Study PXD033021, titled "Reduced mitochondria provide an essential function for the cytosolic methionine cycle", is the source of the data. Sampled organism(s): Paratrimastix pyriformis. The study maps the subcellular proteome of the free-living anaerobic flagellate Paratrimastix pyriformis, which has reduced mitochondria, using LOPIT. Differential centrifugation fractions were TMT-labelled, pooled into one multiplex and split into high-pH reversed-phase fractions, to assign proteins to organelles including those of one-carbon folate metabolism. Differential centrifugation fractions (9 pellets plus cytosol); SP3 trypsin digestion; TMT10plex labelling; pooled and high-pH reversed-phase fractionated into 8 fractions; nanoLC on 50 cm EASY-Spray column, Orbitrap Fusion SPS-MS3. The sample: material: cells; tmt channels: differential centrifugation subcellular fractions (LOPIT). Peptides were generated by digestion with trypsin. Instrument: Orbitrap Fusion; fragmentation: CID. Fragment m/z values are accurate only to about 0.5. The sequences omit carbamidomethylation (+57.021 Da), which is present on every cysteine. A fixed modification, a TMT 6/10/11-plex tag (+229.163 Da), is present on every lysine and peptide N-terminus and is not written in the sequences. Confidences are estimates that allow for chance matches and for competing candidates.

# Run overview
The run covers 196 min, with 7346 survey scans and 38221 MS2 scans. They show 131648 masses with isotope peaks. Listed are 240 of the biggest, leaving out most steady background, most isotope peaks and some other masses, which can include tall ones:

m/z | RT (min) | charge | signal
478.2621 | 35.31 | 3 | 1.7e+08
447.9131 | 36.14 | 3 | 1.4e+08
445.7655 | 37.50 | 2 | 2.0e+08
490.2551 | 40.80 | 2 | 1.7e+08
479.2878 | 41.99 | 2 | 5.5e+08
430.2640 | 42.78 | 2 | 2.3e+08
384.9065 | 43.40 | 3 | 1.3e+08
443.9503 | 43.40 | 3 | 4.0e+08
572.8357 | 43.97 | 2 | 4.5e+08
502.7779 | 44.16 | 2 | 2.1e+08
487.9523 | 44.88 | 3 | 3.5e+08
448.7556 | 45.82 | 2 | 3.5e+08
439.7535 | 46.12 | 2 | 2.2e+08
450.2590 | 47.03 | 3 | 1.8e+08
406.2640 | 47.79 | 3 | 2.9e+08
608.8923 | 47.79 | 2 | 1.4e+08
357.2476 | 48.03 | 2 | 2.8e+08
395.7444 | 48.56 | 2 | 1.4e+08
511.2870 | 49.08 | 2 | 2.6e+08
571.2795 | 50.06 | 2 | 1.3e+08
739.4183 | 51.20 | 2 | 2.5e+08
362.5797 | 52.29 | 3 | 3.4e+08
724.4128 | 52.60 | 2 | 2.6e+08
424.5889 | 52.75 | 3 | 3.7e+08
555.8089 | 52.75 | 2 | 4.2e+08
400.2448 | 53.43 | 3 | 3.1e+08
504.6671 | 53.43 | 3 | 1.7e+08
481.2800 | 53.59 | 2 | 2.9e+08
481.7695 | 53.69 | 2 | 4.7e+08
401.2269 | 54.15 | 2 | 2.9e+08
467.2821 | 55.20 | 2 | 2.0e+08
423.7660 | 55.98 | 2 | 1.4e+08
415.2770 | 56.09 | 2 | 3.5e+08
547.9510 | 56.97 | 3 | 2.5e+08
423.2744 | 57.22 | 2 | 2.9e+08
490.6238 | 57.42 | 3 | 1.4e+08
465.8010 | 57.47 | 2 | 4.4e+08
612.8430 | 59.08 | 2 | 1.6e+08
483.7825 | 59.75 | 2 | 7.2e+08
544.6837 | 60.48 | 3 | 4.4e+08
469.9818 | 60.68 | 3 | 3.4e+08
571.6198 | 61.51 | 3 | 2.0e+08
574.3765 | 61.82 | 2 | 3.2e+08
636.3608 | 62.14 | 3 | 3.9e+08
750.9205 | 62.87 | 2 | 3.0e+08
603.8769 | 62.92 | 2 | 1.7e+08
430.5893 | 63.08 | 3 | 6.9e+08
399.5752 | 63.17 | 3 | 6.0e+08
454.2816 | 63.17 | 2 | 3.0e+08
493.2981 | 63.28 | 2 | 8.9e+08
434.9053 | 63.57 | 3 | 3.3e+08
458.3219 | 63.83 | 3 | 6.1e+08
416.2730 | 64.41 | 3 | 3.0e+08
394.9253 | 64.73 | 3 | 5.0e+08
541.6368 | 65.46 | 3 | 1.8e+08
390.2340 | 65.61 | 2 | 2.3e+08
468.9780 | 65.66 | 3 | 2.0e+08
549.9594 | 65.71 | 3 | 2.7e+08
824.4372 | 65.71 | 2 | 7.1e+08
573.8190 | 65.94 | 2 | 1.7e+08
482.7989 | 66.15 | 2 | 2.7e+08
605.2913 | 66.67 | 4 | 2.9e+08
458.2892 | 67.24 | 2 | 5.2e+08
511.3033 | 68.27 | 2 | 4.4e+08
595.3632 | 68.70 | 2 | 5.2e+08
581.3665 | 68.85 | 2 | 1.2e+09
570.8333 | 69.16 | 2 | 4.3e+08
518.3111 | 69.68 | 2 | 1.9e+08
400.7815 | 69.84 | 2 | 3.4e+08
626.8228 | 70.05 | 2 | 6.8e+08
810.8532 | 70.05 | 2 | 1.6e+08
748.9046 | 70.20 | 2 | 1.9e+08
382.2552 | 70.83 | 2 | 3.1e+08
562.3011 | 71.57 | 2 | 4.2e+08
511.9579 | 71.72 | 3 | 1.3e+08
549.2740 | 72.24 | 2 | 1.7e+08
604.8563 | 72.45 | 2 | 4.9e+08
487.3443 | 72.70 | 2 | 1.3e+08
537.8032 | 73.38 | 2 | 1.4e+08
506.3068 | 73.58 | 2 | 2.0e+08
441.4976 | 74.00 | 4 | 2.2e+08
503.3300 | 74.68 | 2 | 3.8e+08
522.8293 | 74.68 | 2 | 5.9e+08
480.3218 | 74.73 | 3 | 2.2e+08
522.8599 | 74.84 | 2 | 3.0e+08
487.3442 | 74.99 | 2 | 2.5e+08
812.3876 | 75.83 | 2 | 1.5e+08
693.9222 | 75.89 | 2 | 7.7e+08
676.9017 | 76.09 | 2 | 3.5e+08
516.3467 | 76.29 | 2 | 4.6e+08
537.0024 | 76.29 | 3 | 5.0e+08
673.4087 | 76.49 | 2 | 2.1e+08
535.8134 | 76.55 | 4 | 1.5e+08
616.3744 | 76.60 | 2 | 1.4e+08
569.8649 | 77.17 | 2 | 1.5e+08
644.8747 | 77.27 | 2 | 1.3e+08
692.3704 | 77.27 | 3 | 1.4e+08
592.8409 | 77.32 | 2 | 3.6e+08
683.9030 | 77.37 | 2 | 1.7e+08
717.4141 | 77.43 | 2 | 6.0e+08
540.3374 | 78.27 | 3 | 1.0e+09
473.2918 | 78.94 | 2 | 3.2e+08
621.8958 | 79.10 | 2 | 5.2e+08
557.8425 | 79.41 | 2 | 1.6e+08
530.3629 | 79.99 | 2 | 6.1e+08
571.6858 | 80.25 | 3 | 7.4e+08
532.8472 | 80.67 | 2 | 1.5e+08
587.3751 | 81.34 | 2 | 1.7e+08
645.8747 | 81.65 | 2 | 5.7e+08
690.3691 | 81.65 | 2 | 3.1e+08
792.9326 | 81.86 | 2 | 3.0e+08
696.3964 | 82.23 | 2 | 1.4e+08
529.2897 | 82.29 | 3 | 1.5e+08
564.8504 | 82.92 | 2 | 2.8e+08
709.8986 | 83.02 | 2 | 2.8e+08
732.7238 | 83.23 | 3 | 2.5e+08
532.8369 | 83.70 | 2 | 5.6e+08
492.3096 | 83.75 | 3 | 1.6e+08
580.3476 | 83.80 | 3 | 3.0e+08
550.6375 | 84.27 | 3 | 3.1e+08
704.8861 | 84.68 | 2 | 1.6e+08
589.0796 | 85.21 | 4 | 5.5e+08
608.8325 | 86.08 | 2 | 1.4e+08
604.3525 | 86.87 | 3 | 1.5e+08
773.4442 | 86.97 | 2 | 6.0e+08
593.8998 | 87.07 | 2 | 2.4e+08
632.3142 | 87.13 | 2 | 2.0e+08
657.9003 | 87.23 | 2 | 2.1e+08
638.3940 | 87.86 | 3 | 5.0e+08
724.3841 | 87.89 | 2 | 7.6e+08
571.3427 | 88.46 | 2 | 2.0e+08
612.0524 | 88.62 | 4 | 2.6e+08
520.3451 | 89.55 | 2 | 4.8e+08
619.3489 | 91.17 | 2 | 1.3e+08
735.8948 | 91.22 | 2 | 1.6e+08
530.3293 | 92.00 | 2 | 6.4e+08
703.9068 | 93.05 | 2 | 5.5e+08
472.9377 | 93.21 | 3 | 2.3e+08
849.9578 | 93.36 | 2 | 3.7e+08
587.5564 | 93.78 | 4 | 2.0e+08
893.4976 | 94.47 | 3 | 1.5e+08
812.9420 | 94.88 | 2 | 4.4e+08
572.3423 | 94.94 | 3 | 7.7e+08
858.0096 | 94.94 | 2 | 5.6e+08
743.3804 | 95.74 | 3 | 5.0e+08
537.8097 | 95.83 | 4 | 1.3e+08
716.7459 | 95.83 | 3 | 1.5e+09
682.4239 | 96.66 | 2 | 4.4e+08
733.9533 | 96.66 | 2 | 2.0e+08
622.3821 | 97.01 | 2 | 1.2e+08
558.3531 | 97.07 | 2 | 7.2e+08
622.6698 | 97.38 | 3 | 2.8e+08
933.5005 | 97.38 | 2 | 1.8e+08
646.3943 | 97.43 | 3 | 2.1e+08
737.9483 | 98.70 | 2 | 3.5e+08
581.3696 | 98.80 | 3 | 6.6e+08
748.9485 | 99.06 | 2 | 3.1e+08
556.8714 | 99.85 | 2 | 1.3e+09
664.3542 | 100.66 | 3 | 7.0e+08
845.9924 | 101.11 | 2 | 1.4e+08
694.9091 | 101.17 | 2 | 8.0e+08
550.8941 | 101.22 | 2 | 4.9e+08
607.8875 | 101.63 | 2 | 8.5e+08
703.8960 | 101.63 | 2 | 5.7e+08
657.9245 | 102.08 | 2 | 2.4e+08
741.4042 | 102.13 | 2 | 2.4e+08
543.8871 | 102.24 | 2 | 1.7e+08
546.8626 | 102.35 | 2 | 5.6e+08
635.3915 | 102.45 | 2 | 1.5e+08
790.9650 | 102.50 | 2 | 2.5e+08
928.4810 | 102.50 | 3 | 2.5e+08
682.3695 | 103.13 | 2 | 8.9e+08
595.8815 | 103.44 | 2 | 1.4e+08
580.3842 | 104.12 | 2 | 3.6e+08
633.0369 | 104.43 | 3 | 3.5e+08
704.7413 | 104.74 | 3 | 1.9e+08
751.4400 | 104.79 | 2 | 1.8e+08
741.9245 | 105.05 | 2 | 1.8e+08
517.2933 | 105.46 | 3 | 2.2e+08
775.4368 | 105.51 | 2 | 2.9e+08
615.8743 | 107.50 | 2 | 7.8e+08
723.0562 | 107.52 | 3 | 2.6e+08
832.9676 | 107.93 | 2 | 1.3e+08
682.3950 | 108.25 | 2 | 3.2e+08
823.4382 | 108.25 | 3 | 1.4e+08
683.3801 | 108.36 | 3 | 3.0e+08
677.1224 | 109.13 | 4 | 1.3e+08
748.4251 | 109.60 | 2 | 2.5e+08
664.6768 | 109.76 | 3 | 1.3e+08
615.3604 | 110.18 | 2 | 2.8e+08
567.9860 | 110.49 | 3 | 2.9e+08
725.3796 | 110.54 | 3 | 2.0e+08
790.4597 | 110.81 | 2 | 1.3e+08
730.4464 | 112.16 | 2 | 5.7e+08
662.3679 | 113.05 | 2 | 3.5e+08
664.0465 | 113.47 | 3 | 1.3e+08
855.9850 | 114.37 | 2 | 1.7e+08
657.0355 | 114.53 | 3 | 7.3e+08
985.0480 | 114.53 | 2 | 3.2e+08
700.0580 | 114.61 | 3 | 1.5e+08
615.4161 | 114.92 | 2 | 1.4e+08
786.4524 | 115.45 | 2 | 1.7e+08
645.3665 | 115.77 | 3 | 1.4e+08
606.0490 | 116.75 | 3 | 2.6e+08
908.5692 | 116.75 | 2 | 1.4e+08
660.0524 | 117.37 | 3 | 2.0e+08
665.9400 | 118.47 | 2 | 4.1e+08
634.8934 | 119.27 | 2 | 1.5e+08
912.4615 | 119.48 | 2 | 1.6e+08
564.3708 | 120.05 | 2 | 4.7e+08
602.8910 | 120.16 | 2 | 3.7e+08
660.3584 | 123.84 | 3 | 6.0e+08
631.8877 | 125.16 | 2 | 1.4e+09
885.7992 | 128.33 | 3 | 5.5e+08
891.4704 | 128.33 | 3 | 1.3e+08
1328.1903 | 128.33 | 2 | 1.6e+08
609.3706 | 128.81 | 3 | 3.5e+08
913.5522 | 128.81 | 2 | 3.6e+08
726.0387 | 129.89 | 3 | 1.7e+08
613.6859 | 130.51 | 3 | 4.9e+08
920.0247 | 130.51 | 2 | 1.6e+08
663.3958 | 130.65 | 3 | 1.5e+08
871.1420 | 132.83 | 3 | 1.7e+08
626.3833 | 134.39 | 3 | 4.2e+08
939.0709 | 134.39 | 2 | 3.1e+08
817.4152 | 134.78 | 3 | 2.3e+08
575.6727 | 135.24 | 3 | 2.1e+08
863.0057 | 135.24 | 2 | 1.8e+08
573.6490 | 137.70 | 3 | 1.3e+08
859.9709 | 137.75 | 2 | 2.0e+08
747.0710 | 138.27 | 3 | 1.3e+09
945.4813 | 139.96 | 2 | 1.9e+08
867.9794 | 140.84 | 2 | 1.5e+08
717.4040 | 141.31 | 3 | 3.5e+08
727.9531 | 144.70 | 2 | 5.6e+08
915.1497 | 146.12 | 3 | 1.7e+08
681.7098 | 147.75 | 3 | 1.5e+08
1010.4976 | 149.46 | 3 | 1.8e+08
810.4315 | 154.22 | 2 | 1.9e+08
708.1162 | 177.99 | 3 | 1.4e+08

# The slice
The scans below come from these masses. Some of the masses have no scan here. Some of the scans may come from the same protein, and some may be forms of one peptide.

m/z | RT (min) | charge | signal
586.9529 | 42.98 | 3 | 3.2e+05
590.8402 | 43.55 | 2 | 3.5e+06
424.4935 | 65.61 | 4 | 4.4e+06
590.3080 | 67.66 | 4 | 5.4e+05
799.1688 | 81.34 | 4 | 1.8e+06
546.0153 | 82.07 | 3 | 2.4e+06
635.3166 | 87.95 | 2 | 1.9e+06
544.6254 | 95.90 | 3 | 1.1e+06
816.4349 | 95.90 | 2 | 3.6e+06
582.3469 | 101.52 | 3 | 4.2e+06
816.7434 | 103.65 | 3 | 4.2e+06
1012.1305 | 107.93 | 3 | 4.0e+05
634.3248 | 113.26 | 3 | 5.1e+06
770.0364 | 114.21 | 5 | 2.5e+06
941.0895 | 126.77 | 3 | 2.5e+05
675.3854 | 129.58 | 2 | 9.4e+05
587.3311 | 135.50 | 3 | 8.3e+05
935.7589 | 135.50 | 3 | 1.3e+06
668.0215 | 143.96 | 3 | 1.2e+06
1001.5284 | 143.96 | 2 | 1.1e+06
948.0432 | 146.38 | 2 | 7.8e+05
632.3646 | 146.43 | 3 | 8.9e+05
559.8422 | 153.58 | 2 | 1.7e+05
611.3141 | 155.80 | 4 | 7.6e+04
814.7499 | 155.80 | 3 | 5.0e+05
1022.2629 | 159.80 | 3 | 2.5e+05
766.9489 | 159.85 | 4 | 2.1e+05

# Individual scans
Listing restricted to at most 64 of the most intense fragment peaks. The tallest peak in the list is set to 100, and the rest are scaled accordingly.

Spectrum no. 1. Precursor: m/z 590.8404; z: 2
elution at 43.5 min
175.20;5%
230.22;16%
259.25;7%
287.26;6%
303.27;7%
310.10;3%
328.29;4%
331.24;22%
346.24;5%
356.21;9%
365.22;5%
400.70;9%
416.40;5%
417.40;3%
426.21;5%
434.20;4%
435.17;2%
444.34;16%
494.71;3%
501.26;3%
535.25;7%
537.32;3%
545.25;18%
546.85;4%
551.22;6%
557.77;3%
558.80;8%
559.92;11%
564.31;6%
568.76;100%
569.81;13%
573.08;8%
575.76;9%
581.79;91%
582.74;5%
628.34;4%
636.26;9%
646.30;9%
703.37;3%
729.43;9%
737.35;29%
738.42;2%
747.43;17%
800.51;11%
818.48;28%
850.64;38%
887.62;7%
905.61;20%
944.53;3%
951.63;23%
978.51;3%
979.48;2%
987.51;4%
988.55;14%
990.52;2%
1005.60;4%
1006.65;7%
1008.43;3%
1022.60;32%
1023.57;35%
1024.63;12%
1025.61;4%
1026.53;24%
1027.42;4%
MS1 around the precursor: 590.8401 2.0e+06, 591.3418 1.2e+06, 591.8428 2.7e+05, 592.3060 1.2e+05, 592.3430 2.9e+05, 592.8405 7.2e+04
Candidate: TITTTASTR
Confidence: confident
Source protein: Man1/Src1-like C-terminal domain-containing protein (PAPYR_8339, A0ABQ8UGJ0)
Fragment assignments: y1 at 175.20, y4 at 434.20, y5 at 535.25, y6 at 636.26, y7 at 737.35, y8 at 850.64, b1 at 331.24, b2 at 444.34, b3 at 545.25, b4 at 646.30, b5 at 747.43, b6 at 818.48, b7 at 905.61, b8 at 1006.65, y3-NH3 at 346.24, b2-H2O at 426.21, b4-H2O at 628.34, b5-H2O at 729.43, b6-H2O at 800.51, b7-H2O at 887.62, b8-H2O at 988.55, a1 at 303.27, prec-H2O^2+ at 581.79, y7 iso1 at 738.42

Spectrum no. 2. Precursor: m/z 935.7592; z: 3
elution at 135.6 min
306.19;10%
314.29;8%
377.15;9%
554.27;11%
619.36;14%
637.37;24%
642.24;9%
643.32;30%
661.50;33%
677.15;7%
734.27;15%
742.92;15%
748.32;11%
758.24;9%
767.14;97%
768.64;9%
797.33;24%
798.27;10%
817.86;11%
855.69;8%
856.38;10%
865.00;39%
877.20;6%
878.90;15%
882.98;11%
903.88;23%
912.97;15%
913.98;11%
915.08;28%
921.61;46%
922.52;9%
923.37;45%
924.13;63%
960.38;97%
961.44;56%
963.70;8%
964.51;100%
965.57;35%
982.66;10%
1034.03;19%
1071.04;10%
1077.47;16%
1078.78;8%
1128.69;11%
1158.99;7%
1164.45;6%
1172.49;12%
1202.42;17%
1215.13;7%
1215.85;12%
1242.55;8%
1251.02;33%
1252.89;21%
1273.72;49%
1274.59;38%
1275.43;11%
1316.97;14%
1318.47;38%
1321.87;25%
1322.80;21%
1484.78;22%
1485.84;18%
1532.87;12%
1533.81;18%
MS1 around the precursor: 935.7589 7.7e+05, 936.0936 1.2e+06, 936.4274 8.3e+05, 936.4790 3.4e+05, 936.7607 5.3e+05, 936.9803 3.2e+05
Candidate: YDCEYPDTPNPFISEEELAMR
Confidence: confident
Source protein: Man1/Src1-like C-terminal domain-containing protein (PAPYR_8339, A0ABQ8UGJ0)
Fragment assignments: y2 at 306.19, y3 at 377.15, y5 at 619.36, y6 at 748.32, y8 at 964.51, y9 at 1077.47, y11 at 1321.87, y11^2+ at 661.50, y13 at 1532.87, y13^2+ at 767.14, y14^2+ at 817.86, y16^2+ at 923.37, b4 at 797.33, b5 at 960.38, b7 at 1172.49, b8 at 1273.72, b10 at 1484.78, b10^2+ at 742.92, b12^2+ at 865.00, b13^2+ at 921.61, b17^2+ at 1158.99, b18^2+ at 1215.13, b19^2+ at 1251.02, b4 iso1 at 798.27, b5 iso1 at 961.44, y8 iso1 at 965.57, b8 iso1 at 1274.59, y11 iso1 at 1322.80, b10 iso1 at 1485.84

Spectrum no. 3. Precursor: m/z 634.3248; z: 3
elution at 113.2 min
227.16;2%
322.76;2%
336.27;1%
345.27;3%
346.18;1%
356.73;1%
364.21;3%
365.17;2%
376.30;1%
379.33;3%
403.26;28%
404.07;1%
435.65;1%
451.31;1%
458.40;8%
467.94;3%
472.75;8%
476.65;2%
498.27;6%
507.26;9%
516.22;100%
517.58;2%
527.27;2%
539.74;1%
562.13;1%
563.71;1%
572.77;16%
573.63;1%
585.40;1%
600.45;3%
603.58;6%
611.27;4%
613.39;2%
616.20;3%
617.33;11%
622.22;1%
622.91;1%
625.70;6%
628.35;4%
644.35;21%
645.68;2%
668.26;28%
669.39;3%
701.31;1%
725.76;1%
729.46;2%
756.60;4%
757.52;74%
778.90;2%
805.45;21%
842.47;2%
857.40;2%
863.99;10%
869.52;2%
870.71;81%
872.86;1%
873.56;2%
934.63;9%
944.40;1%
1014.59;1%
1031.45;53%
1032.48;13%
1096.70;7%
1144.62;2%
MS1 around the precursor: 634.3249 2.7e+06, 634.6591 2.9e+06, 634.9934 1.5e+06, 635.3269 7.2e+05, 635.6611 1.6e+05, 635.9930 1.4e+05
Candidate: DLWLLPEHGCFER
Confidence: confident
Source protein: Pre-mRNA-splicing factor cef-1 (PAPYR_7033, A0ABQ8UDV5)
Fragment assignments: y4 at 611.27, y5 at 668.26, y6 at 805.45, y6^2+ at 403.26, y7 at 934.63, y7^2+ at 467.94, y8 at 1031.45, y8^2+ at 516.22, y9 at 1144.62, y9^2+ at 572.77, b1 at 345.27, b2 at 458.40, b3 at 644.35, b4 at 757.52, b5 at 870.71, b7 at 1096.70, b8^2+ at 617.33, b12^2+ at 863.99, y8-H2O^2+ at 507.26, y5 iso1 at 669.39, y8 iso1 at 1032.48

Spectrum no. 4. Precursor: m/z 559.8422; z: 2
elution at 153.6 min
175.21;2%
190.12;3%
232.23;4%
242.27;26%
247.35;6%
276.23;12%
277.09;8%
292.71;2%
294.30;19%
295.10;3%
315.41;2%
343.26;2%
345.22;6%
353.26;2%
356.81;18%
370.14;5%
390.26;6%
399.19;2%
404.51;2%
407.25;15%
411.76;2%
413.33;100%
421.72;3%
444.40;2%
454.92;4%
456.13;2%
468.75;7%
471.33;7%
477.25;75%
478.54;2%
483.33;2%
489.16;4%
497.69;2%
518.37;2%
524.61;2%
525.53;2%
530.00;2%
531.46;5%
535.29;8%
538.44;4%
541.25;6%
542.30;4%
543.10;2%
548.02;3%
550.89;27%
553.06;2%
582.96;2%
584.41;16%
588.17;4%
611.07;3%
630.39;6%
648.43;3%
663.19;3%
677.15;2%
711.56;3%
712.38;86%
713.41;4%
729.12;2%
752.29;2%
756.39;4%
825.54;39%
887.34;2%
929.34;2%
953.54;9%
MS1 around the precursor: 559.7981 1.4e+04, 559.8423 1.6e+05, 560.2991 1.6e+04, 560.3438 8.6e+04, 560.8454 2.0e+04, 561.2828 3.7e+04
Candidate: LGALQLQF
Confidence: confident
Source protein: Pre-mRNA-splicing factor cef-1 (PAPYR_7033, A0ABQ8UDV5)
Fragment assignments: y2 at 294.30, y3 at 407.25, y4 at 535.29, y5 at 648.43, b1 at 343.26, b3 at 471.33, b4 at 584.41, b5 at 712.38, b6 at 825.54, b7 at 953.54, y2-H2O at 276.23, y3-NH3 at 390.26, y5-H2O at 630.39, a1 at 315.41, prec-H2O^2+ at 550.89, b5 iso1 at 713.41

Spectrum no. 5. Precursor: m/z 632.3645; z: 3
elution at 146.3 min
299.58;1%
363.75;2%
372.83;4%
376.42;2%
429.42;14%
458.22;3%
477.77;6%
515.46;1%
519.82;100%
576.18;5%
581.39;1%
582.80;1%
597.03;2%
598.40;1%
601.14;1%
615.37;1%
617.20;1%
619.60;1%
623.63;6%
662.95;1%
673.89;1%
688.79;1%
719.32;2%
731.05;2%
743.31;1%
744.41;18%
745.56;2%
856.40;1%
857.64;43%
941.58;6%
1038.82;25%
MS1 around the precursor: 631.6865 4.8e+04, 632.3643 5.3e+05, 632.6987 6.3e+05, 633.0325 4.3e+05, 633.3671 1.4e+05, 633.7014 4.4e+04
Candidate: LATTQLPPLCLPWR
Confidence: fairly confident
Source protein: Man1/Src1-like C-terminal domain-containing protein (PAPYR_8339, A0ABQ8UGJ0)
Fragment assignments: y3 at 458.22, y7 at 941.58, y8 at 1038.82, y8^2+ at 519.82, y9^2+ at 576.18, b5 at 744.41, b5^2+ at 372.83, b6 at 857.64, b6^2+ at 429.42, b7^2+ at 477.77, b11^2+ at 719.32, b5 iso1 at 745.56

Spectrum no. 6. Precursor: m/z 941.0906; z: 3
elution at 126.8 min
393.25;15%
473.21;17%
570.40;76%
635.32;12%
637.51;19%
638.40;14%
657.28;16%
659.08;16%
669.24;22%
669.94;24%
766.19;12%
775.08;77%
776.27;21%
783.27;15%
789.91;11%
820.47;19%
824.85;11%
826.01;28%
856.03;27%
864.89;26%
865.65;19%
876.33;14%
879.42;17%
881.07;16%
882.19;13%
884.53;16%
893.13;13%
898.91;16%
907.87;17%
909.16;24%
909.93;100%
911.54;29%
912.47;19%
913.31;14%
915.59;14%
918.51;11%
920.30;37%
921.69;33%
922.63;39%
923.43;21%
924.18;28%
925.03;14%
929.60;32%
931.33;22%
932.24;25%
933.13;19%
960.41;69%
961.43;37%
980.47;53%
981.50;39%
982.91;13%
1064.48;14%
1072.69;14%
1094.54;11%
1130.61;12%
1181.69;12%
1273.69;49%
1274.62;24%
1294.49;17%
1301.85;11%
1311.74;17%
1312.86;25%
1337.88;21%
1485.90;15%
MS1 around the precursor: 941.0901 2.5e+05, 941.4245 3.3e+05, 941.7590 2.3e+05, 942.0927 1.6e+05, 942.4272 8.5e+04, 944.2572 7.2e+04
Compared with scan 2, this peptide measures about 15.99 Da heavier. Recurring here: scan 2's b5, b8, b12^2+ and b13^2+. Shifted by that mass, divided by the ion's charge: that scan's y5 to 635.32, y8 to 980.47, y11 to 1337.88, y13^2+ to 775.08.
Candidate: YDCEYPDTPNPFISEEELAM(ox)R
Confidence: fairly confident
Source protein: Man1/Src1-like C-terminal domain-containing protein (PAPYR_8339, A0ABQ8UGJ0)
Fragment assignments: y5 at 635.32, y8 at 980.47, y11 at 1337.88, y13^2+ at 775.08, b5 at 960.41, b8 at 1273.69, b12^2+ at 864.89, b13^2+ at 921.69, y16-H2O^2+ at 922.63, b12-H2O^2+ at 856.03, y3 or b1 at 393.25, b5 iso1 at 961.43, y8 iso1 at 981.50, b8 iso1 at 1274.62

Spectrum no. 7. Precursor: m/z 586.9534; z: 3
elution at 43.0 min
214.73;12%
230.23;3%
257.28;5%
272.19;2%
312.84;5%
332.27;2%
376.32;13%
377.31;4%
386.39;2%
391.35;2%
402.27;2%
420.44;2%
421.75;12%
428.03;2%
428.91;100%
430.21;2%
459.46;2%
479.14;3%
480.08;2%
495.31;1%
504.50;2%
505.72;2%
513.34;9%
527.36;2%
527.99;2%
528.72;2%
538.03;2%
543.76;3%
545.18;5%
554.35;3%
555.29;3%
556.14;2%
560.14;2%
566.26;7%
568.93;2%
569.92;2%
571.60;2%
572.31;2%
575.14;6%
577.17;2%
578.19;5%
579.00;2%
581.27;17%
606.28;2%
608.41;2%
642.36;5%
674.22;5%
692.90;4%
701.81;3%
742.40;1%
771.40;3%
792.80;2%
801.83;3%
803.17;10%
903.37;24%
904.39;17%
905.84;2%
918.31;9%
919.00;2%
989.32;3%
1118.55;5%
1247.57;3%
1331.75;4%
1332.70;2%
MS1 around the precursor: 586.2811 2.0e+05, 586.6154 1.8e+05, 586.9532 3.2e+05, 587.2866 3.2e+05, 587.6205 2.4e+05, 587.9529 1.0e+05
Candidate: DNETVDPSEDPRR
Confidence: fairly confident
Source protein: Pre-mRNA-splicing factor cef-1 (PAPYR_7033, A0ABQ8UDV5)
Fragment assignments: y3^2+ at 214.73, y7^2+ at 428.91, b6 at 903.37, b10 at 1331.75, b5-NH3 at 771.40, prec-H2O^3+ at 581.27, b6 iso1 at 904.39, b10 iso1 at 1332.70

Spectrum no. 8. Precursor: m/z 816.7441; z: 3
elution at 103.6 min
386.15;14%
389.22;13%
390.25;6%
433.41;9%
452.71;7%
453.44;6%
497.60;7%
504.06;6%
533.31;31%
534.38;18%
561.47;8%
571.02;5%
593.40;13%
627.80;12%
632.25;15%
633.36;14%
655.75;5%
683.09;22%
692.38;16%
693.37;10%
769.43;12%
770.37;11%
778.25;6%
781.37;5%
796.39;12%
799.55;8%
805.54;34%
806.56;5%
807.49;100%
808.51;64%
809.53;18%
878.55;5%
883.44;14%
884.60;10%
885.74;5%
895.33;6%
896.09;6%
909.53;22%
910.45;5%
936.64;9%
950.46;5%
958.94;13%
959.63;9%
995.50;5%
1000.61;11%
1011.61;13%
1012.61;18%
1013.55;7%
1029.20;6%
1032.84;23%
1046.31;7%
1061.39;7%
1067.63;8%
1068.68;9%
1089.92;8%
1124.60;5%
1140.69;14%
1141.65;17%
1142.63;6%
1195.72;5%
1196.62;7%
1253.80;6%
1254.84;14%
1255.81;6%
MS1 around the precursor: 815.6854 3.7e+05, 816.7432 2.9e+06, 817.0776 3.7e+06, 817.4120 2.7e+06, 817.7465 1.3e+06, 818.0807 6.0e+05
Candidate: EAYVDPYQLEQNHVFGGPR
Confidence: confident
Source protein: Phosphatidylinositol-glycan biosynthesis class X protein (PAPYR_8301, A0ABQ8UB01)
Fragment assignments: y4 at 386.15, y5 at 533.31, y6 at 632.25, y7 at 769.43, y8 at 883.44, y9 at 1011.61, y10 at 1140.69, y10^2+ at 571.02, y11 at 1253.80, y11^2+ at 627.80, b3 at 593.40, b4 at 692.38, b5 at 807.49, b7 at 1067.63, b8 at 1195.72, b14^2+ at 958.94, b5 iso1 at 808.51

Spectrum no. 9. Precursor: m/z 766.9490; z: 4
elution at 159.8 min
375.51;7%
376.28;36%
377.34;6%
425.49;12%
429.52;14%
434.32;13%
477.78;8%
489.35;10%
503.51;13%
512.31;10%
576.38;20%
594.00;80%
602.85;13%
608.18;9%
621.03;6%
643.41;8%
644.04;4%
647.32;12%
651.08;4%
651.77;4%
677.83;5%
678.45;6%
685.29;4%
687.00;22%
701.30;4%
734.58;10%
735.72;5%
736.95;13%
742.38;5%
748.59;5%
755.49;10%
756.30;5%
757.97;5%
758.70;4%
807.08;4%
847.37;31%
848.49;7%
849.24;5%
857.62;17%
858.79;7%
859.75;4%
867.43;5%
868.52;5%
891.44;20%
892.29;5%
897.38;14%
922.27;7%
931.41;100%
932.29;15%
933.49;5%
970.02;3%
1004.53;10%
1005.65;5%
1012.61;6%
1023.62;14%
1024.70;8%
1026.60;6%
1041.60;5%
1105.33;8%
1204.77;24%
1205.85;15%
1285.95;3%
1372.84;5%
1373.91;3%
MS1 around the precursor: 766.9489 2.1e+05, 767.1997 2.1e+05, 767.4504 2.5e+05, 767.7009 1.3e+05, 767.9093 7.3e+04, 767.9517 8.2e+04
Candidate: VLGGPTLSSYPAPLISPDAAAPLASIK
Confidence: fairly confident
Source protein: Man1/Src1-like C-terminal domain-containing protein (PAPYR_8339, A0ABQ8UGJ0)
Fragment assignments: y1 at 376.28, y2 at 489.35, y3 at 576.38, y4 at 647.32, y6 at 857.62, y6^2+ at 429.52, y15^2+ at 847.37, y17^2+ at 931.41, y18^2+ at 1012.61, b7 at 867.43, b7^2+ at 434.32, b9 at 1041.60, b10 at 1204.77, b10^2+ at 602.85, b12 at 1372.84, b12^2+ at 687.00, b9-H2O at 1023.62, y1 iso1 at 377.34, y6 iso1 at 858.79, b10 iso1 at 1205.85, b12 iso1 at 1373.91

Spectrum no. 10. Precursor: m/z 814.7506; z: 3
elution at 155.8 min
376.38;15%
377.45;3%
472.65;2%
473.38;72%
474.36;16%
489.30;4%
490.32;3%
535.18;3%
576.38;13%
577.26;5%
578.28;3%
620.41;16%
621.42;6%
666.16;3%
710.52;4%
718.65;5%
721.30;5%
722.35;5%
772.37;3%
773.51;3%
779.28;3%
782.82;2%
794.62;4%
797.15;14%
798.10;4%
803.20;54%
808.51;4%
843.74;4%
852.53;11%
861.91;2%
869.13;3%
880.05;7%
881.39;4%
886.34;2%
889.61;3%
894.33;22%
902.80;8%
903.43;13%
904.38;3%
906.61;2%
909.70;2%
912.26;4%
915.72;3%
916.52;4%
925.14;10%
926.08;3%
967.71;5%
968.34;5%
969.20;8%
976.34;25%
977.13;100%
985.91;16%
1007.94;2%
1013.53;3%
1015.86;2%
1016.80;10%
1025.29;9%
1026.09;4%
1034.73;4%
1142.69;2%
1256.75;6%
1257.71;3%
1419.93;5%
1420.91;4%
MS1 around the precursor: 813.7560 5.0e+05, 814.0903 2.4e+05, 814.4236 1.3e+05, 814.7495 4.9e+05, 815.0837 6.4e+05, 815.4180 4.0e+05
Candidate: LFLDYMEDYNTSTFPK
Confidence: confident
Source protein: Uncharacterized protein (PAPYR_1859, A0ABQ8URG2)
Fragment assignments: y1 at 376.38, y2 at 473.38, y3 at 620.41, y5 at 808.51, y6 at 909.70, y14^2+ at 977.13, b4 at 718.65, b5 at 881.39, b8 at 1256.75, b9^2+ at 710.52, b14^2+ at 985.91, b12-H2O^2+ at 852.53, b15-H2O^2+ at 1025.29, y1 iso1 at 377.45, y2 iso1 at 474.36, y3 iso1 at 621.42, b8 iso1 at 1257.71

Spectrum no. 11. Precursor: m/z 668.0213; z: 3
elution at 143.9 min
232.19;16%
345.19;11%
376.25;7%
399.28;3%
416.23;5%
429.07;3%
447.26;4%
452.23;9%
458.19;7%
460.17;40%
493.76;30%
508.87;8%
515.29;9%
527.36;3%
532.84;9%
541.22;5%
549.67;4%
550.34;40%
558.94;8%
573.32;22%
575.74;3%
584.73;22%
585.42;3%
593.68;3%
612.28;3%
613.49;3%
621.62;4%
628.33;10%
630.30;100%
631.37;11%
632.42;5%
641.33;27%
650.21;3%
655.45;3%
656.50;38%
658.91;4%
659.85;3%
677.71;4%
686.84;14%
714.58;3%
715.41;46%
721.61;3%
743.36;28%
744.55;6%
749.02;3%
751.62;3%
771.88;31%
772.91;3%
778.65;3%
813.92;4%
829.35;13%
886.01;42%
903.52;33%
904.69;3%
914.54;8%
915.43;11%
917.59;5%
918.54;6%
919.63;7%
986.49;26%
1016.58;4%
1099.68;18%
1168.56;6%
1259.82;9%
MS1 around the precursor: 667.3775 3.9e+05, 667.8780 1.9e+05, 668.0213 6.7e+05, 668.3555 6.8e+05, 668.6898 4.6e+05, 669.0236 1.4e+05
Candidate: DAVLDGDALCIGLDIGR
Confidence: confident
Source protein: VWFA domain-containing protein (PAPYR_6482, A0ABQ8UMG1)
Fragment assignments: y2 at 232.19, y4 at 460.17, y5 at 573.32, y8 at 903.52, y8^2+ at 452.23, y9 at 1016.58, y9^2+ at 508.87, b2 at 416.23, b3 at 515.29, b4 at 628.33, b7 at 915.43, b8 at 986.49, b8^2+ at 493.76, b9 at 1099.68, b9^2+ at 550.34, b11^2+ at 686.84, b12^2+ at 715.41, b13^2+ at 771.88, b15^2+ at 886.01, b16^2+ at 914.54, y6-H2O at 612.28, y3 or b1 at 345.19, b5 or y7 at 743.36, y16^2+ or b14^2+ at 829.35, y8 iso1 at 904.69

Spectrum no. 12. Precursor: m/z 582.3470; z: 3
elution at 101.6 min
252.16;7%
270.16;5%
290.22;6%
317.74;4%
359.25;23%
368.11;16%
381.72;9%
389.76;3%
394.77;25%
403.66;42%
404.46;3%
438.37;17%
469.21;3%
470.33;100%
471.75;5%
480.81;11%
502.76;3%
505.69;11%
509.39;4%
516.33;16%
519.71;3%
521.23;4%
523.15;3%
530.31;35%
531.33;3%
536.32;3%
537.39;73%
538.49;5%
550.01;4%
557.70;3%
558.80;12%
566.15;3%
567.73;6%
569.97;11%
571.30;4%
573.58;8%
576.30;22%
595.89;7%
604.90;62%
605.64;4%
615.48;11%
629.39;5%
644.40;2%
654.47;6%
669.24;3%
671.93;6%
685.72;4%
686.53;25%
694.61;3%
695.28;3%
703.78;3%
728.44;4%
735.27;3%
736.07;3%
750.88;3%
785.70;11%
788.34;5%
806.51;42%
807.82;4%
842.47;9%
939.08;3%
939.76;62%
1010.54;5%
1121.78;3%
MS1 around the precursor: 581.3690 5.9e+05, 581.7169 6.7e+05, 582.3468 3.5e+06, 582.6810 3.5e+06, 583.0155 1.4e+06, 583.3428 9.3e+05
Candidate: AHVPTAPGVGLLLDR
Confidence: confident
Source protein: tRNA pseudouridine synthase A (PAPYR_9914, A0ABQ8U9Z4)
Fragment assignments: y2 at 290.22, y4 at 516.33, y5 at 629.39, y6 at 686.53, y7 at 785.70, y8 at 842.47, y9 at 939.76, y9^2+ at 470.33, y10^2+ at 505.69, y12^2+ at 604.90, y13^2+ at 654.47, b2 at 438.37, b3 at 537.39, b5^2+ at 368.11, b6 at 806.51, b8^2+ at 480.81, b9^2+ at 530.31, b10^2+ at 558.80, b11^2+ at 615.48, a3 at 509.39, b6^2+ or y3 at 403.66, b3 iso1 at 538.49

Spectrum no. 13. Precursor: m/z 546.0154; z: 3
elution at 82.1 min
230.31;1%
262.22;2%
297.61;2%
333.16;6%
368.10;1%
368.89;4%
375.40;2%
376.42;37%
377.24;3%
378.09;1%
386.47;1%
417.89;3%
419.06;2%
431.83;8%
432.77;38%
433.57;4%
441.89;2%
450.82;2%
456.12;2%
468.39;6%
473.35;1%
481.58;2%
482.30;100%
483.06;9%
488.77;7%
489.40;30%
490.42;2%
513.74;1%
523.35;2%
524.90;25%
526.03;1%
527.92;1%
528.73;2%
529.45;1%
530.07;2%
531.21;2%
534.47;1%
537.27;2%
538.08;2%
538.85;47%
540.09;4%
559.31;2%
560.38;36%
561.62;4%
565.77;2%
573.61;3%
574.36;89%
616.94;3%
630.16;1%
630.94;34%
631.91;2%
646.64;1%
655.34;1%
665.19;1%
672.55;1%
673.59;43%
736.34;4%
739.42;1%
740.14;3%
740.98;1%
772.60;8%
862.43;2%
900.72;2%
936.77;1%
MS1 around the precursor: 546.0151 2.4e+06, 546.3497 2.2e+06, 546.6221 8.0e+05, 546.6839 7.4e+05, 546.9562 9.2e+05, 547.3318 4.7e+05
Candidate: GVHAAAQVIALK
Confidence: confident
Source protein: tRNA pseudouridine synthase A (PAPYR_9914, A0ABQ8U9Z4)
Fragment assignments: y1 at 376.42, y2 at 489.40, y3 at 560.38, y4 at 673.59, y5 at 772.60, y6 at 900.72, b3 at 523.35, b6 at 736.34, b6^2+ at 368.89, b7^2+ at 432.77, b8^2+ at 482.30, b9^2+ at 538.85, b10^2+ at 574.36, b11^2+ at 630.94, y1 iso1 at 377.24, y2 iso1 at 490.42

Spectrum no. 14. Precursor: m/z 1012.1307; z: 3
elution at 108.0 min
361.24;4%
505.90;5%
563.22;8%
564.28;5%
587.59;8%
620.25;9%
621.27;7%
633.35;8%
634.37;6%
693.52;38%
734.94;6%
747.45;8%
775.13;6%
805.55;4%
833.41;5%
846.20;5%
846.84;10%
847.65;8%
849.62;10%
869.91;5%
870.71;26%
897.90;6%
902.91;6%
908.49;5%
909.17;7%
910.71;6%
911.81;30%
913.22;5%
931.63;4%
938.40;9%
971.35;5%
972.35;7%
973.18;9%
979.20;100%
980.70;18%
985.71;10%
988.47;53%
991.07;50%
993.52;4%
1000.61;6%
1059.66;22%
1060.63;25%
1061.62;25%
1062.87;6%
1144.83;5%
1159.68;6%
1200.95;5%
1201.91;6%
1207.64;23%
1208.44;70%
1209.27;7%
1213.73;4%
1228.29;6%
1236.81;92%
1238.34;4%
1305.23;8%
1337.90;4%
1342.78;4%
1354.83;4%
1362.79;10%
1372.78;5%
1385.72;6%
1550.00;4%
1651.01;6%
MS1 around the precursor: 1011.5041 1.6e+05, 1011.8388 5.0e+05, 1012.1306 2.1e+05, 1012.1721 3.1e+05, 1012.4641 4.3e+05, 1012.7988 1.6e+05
Relative to scan 6, this peptide measures about 213.12 Da heavier. Shared peaks include scan 6's y8 and y13^2+. Moved by the same mass, divided by the ion's charge: scan 6's b12^2+ to 971.35 (b14^2+ here).
Candidate: GRYDCEYPDTPNPFISEEELAM(ox)R
Confidence: fairly confident
Source protein: Man1/Src1-like C-terminal domain-containing protein (PAPYR_8339, A0ABQ8UGJ0)
Fragment assignments: y8 at 980.70, y13^2+ at 775.13, y16^2+ at 931.63, b4^2+ at 361.24, b6^2+ at 505.90, b9 at 1385.72, b9^2+ at 693.52, b12^2+ at 849.62, b13^2+ at 897.90, b14^2+ at 971.35, y6-NH3 at 747.45, b6-NH3 at 993.52

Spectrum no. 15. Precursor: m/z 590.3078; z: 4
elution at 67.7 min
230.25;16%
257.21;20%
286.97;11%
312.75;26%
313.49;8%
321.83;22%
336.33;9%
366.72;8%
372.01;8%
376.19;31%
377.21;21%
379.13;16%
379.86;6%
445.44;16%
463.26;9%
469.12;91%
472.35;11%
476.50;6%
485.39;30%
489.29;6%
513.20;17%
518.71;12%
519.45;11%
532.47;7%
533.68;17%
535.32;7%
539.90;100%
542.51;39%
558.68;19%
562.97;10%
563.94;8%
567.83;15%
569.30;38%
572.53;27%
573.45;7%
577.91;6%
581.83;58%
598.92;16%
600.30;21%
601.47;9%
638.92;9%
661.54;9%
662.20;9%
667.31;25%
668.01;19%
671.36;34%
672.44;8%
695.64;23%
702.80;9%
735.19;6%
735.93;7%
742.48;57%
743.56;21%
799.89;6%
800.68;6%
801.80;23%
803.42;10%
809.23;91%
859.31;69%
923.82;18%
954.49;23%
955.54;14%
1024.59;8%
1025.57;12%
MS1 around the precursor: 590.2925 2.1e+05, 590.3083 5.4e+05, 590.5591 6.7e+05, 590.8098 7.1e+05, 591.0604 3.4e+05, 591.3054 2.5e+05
Candidate: LEQAAPDAHINPDDEHK
Confidence: confident
Source protein: DNA polymerase II subunit 2 (PAPYR_1440, A0ABQ8UXY4)
Fragment assignments: y1 at 376.19, y2^2+ at 257.21, y3^2+ at 321.83, y4^2+ at 379.13, y6^2+ at 485.39, y7^2+ at 542.51, y8^2+ at 598.92, y9^2+ at 667.31, y10^2+ at 702.80, y10^3+ at 469.12, y12^2+ at 809.23, y12^3+ at 539.90, b2 at 472.35, b3 at 600.30, b4 at 671.36, b5 at 742.48, b7 at 954.49, b8 at 1025.57, b9^2+ at 581.83, b11^2+ at 695.64, b14^2+ at 859.31, y12-H2O^2+ at 799.89, b8^2+ or y2 at 513.20, b3 iso1 at 601.47, b4 iso1 at 672.44, b5 iso1 at 743.56, b7 iso1 at 955.54

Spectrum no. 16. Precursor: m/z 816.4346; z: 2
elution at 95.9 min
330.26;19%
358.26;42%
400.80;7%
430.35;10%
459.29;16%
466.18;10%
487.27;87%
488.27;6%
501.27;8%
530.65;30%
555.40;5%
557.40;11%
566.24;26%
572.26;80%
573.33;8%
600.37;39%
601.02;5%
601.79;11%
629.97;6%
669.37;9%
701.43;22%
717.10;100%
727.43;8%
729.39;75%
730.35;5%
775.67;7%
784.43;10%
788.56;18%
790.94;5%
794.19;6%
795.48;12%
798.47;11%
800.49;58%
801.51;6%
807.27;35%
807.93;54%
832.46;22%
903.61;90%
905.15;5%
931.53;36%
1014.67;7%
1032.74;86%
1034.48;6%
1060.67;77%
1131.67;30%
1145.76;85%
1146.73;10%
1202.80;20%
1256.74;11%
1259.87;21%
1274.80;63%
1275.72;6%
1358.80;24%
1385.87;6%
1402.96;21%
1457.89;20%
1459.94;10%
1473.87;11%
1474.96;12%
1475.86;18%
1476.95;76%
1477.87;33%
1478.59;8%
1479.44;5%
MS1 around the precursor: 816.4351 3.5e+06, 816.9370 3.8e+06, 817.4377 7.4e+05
Candidate: QEIEAMEAAGVVR
Confidence: confident
Source protein: Pre-mRNA-splicing factor cef-1 (PAPYR_7033, A0ABQ8UDV5)
Fragment assignments: y4 at 430.35, y5 at 501.27, y6 at 572.26, y7 at 701.43, y8 at 832.46, y9 at 903.61, y10 at 1032.74, y11 at 1145.76, y12 at 1274.80, b1 at 358.26, b2 at 487.27, b3 at 600.37, b4 at 729.39, b5 at 800.49, b6 at 931.53, b7 at 1060.67, b8 at 1131.67, b9 at 1202.80, b10 at 1259.87, b11 at 1358.80, b12 at 1457.89, y6-NH3 at 555.40, y10-H2O at 1014.67, y12-H2O at 1256.74, a1 at 330.26, a2 at 459.29, prec-H2O^2+ at 807.27, b2 iso1 at 488.27, y6 iso1 at 573.33, b4 iso1 at 730.35, b5 iso1 at 801.51, y11 iso1 at 1146.73, y12 iso1 at 1275.72

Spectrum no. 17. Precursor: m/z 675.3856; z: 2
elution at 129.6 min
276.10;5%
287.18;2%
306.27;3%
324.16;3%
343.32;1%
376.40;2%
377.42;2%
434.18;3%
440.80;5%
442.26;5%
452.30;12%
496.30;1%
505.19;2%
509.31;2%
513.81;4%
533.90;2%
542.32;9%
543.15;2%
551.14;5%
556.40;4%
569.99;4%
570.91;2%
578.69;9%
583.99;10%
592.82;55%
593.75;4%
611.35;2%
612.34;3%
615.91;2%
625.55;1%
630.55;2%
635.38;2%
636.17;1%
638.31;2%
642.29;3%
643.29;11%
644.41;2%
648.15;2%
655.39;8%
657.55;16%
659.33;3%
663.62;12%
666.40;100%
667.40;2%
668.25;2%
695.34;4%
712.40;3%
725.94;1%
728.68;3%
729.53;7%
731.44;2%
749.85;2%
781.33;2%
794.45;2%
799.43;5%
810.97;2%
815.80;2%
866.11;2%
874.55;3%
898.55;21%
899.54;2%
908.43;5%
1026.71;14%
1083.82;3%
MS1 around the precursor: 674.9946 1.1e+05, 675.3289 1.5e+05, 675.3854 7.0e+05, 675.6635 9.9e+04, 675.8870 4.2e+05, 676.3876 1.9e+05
Candidate: LVNVGSVQGTF
Confidence: confident
Source protein: VWFA domain-containing protein (PAPYR_6482, A0ABQ8UMG1)
Fragment assignments: y3 at 324.16, y4 at 452.30, y5 at 551.14, y9 at 908.43, b2 at 442.26, b3 at 556.40, b4 at 655.39, b5 at 712.40, b6 at 799.43, b7 at 898.55, b8 at 1026.71, b9 at 1083.82, y3-H2O at 306.27, y4-H2O at 434.18, prec-H2O^2+ at 666.40, b7 iso1 at 899.54

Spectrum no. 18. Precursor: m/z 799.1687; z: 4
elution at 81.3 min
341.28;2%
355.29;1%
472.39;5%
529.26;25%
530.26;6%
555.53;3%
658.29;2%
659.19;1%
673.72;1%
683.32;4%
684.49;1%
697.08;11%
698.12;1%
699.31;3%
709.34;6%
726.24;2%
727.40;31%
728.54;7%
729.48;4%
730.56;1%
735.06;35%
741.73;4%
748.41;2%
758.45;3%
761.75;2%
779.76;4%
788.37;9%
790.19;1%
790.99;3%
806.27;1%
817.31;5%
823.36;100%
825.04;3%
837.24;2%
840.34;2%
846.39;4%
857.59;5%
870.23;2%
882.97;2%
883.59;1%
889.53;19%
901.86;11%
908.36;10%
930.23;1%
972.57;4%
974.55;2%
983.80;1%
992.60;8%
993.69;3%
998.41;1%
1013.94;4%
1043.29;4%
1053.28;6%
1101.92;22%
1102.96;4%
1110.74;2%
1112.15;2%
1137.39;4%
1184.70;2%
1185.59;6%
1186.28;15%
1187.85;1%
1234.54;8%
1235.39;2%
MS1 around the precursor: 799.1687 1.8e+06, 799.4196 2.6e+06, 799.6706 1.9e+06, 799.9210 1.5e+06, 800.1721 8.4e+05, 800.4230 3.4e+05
Candidate: PSDPTPPAPPKEEGPEHDQAADLIAR
Confidence: confident
Source protein: Pre-mRNA-splicing factor cef-1 (PAPYR_7033, A0ABQ8UDV5)
Fragment assignments: y4 at 472.39, y6 at 658.29, y8 at 857.59, y9 at 972.57, y10^2+ at 555.53, y13^2+ at 697.08, y17^2+ at 1053.28, y18^2+ at 1101.92, y18^3+ at 735.06, y19^2+ at 1137.39, y20^2+ at 1185.59, y21^2+ at 1234.54, y21^3+ at 823.36, y23^3+ at 889.53, b3 at 529.26, b5 at 727.40, b8 at 992.60, b13^2+ at 901.86, b16^2+ at 1043.29, b22^3+ at 908.36, y3-H2O at 341.28, b5-H2O at 709.34, b3 iso1 at 530.26, b5 iso1 at 728.54, b8 iso1 at 993.69

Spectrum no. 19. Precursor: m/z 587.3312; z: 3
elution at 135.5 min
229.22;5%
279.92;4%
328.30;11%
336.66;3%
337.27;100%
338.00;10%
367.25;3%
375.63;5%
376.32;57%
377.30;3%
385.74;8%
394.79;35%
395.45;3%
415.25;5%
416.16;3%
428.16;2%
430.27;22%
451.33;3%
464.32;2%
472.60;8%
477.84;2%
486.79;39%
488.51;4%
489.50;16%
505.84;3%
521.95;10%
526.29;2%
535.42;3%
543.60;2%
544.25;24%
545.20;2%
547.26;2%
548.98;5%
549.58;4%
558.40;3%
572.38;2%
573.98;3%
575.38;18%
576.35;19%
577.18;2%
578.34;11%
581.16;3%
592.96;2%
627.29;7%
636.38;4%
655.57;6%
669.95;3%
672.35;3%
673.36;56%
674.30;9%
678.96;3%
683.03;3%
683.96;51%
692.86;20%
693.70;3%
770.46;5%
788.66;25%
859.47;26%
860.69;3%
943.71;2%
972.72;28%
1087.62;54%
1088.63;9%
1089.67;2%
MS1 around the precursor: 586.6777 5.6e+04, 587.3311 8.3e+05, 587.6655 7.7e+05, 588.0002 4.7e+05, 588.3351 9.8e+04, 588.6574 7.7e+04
Candidate: WQEWLDPSIK
Confidence: confident
Source protein: Pre-mRNA-splicing factor cef-1 (PAPYR_7033, A0ABQ8UDV5)
Fragment assignments: y1 at 376.32, y2 at 489.50, y3 at 576.35, y5 at 788.66, y5^2+ at 394.79, y6^2+ at 451.33, b4 at 859.47, b4^2+ at 430.27, b5 at 972.72, b5^2+ at 486.79, b7^2+ at 592.96, b8^2+ at 636.38, b9^2+ at 692.86, y3-H2O at 558.40, b2-H2O at 526.29, b9-H2O^2+ at 683.96, y4^2+ or b3^2+ at 337.27, y4 or b3 at 673.36, y7 or b6 at 1087.62, y1 iso1 at 377.30, y3 iso1 at 577.18

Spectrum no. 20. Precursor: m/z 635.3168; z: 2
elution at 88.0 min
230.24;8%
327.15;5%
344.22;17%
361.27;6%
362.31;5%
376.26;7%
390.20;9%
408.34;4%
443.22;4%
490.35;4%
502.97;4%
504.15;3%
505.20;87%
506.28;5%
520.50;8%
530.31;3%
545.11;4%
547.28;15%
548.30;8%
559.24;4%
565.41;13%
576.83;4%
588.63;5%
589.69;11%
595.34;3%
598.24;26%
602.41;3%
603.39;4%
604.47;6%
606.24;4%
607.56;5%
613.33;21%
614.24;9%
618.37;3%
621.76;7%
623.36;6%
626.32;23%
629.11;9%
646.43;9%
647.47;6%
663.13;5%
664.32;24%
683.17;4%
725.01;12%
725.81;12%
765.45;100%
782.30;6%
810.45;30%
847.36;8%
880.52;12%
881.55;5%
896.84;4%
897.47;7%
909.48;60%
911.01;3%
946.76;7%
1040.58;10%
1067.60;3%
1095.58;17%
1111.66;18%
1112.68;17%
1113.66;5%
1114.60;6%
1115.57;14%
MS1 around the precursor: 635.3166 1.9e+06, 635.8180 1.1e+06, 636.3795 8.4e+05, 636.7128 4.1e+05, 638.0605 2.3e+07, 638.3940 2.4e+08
Candidate: CDTGFVWR
Confidence: confident
Source protein: Man1/Src1-like C-terminal domain-containing protein (PAPYR_8339, A0ABQ8UGJ0)
Fragment assignments: y2 at 361.27, y5 at 664.32, y6 at 765.45, y7 at 880.52, b1 at 390.20, b2 at 505.20, b3 at 606.24, b5 at 810.45, b6 at 909.48, b7 at 1095.58, y2-NH3 at 344.22, y3-NH3 at 443.22, y5-H2O at 646.43, a7 at 1067.60, prec-H2O^2+ at 626.32, b2 iso1 at 506.28

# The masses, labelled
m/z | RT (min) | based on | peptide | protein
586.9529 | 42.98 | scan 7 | DNETVDPSEDPRR | Pre-mRNA-splicing factor cef-1 (A0ABQ8UDV5)
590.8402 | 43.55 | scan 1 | TITTTASTR | Man1/Src1-like C-terminal domain-containing protein (A0ABQ8UGJ0)
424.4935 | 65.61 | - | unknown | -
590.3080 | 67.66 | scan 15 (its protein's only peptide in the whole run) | LEQAAPDAHINPDDEHK | DNA polymerase II subunit 2 (A0ABQ8UXY4) (rests on one peptide)
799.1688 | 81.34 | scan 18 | PSDPTPPAPPKEEGPEHDQAADLIAR | Pre-mRNA-splicing factor cef-1 (A0ABQ8UDV5)
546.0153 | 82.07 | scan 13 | GVHAAAQVIALK | tRNA pseudouridine synthase A (A0ABQ8U9Z4)
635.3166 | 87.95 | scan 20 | CDTGFVWR | Man1/Src1-like C-terminal domain-containing protein (A0ABQ8UGJ0)
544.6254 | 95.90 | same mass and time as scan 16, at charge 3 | QEIEAMEAAGVVR | Pre-mRNA-splicing factor cef-1 (A0ABQ8UDV5)
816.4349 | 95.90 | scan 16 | QEIEAMEAAGVVR | Pre-mRNA-splicing factor cef-1 (A0ABQ8UDV5)
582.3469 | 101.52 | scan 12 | AHVPTAPGVGLLLDR | tRNA pseudouridine synthase A (A0ABQ8U9Z4)
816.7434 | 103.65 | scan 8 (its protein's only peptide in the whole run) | EAYVDPYQLEQNHVFGGPR | Phosphatidylinositol-glycan biosynthesis class X protein (A0ABQ8UB01) (rests on one peptide)
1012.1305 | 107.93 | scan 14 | GRYDCEYPDTPNPFISEEELAM(ox)R | Man1/Src1-like C-terminal domain-containing protein (A0ABQ8UGJ0)
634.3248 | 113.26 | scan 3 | DLWLLPEHGCFER | Pre-mRNA-splicing factor cef-1 (A0ABQ8UDV5)
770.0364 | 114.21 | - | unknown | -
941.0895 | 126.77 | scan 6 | YDCEYPDTPNPFISEEELAM(ox)R | Man1/Src1-like C-terminal domain-containing protein (A0ABQ8UGJ0)
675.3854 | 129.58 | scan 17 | LVNVGSVQGTF | VWFA domain-containing protein (A0ABQ8UMG1)
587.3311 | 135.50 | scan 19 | WQEWLDPSIK | Pre-mRNA-splicing factor cef-1 (A0ABQ8UDV5)
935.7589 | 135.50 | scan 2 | YDCEYPDTPNPFISEEELAMR | Man1/Src1-like C-terminal domain-containing protein (A0ABQ8UGJ0)
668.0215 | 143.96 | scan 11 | DAVLDGDALCIGLDIGR | VWFA domain-containing protein (A0ABQ8UMG1)
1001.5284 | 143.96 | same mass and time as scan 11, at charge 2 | DAVLDGDALCIGLDIGR | VWFA domain-containing protein (A0ABQ8UMG1)
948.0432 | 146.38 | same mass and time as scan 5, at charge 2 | LATTQLPPLCLPWR | Man1/Src1-like C-terminal domain-containing protein (A0ABQ8UGJ0)
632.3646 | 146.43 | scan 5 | LATTQLPPLCLPWR | Man1/Src1-like C-terminal domain-containing protein (A0ABQ8UGJ0)
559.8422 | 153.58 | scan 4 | LGALQLQF | Pre-mRNA-splicing factor cef-1 (A0ABQ8UDV5)
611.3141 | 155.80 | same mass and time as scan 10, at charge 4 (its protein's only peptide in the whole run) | LFLDYMEDYNTSTFPK | Uncharacterized protein (A0ABQ8URG2) (rests on one peptide)
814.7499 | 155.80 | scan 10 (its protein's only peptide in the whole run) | LFLDYMEDYNTSTFPK | Uncharacterized protein (A0ABQ8URG2) (rests on one peptide)
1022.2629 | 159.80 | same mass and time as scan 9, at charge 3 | VLGGPTLSSYPAPLISPDAAAPLASIK | Man1/Src1-like C-terminal domain-containing protein (A0ABQ8UGJ0)
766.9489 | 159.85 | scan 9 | VLGGPTLSSYPAPLISPDAAAPLASIK | Man1/Src1-like C-terminal domain-containing protein (A0ABQ8UGJ0)

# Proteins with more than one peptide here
- Scans 1, 2, 5, 6, 9, 14 and 20: 6 peptides of Man1/Src1-like C-terminal domain-containing protein (PAPYR_8339, A0ABQ8UGJ0). These scans cover residues 91-99, 410-423, 492-499, 547-569 and 786-812 of its 850 residues.
- Scans 3, 4, 7, 16, 18 and 19: 6 peptides of Pre-mRNA-splicing factor cef-1 (PAPYR_7033, A0ABQ8UDV5). These scans cover residues 27-36, 88-100, 508-533, 605-617, 627-634 and 731-743 of its 771 residues.
- Scans 11 and 17: 2 peptides of VWFA domain-containing protein (PAPYR_6482, A0ABQ8UMG1). These scans cover residues 184-194 and 466-482 of its 656 residues.
- Scans 12 and 13: 2 peptides of tRNA pseudouridine synthase A (PAPYR_9914, A0ABQ8U9Z4). These scans cover residues 90-101 and 456-470 of its 573 residues.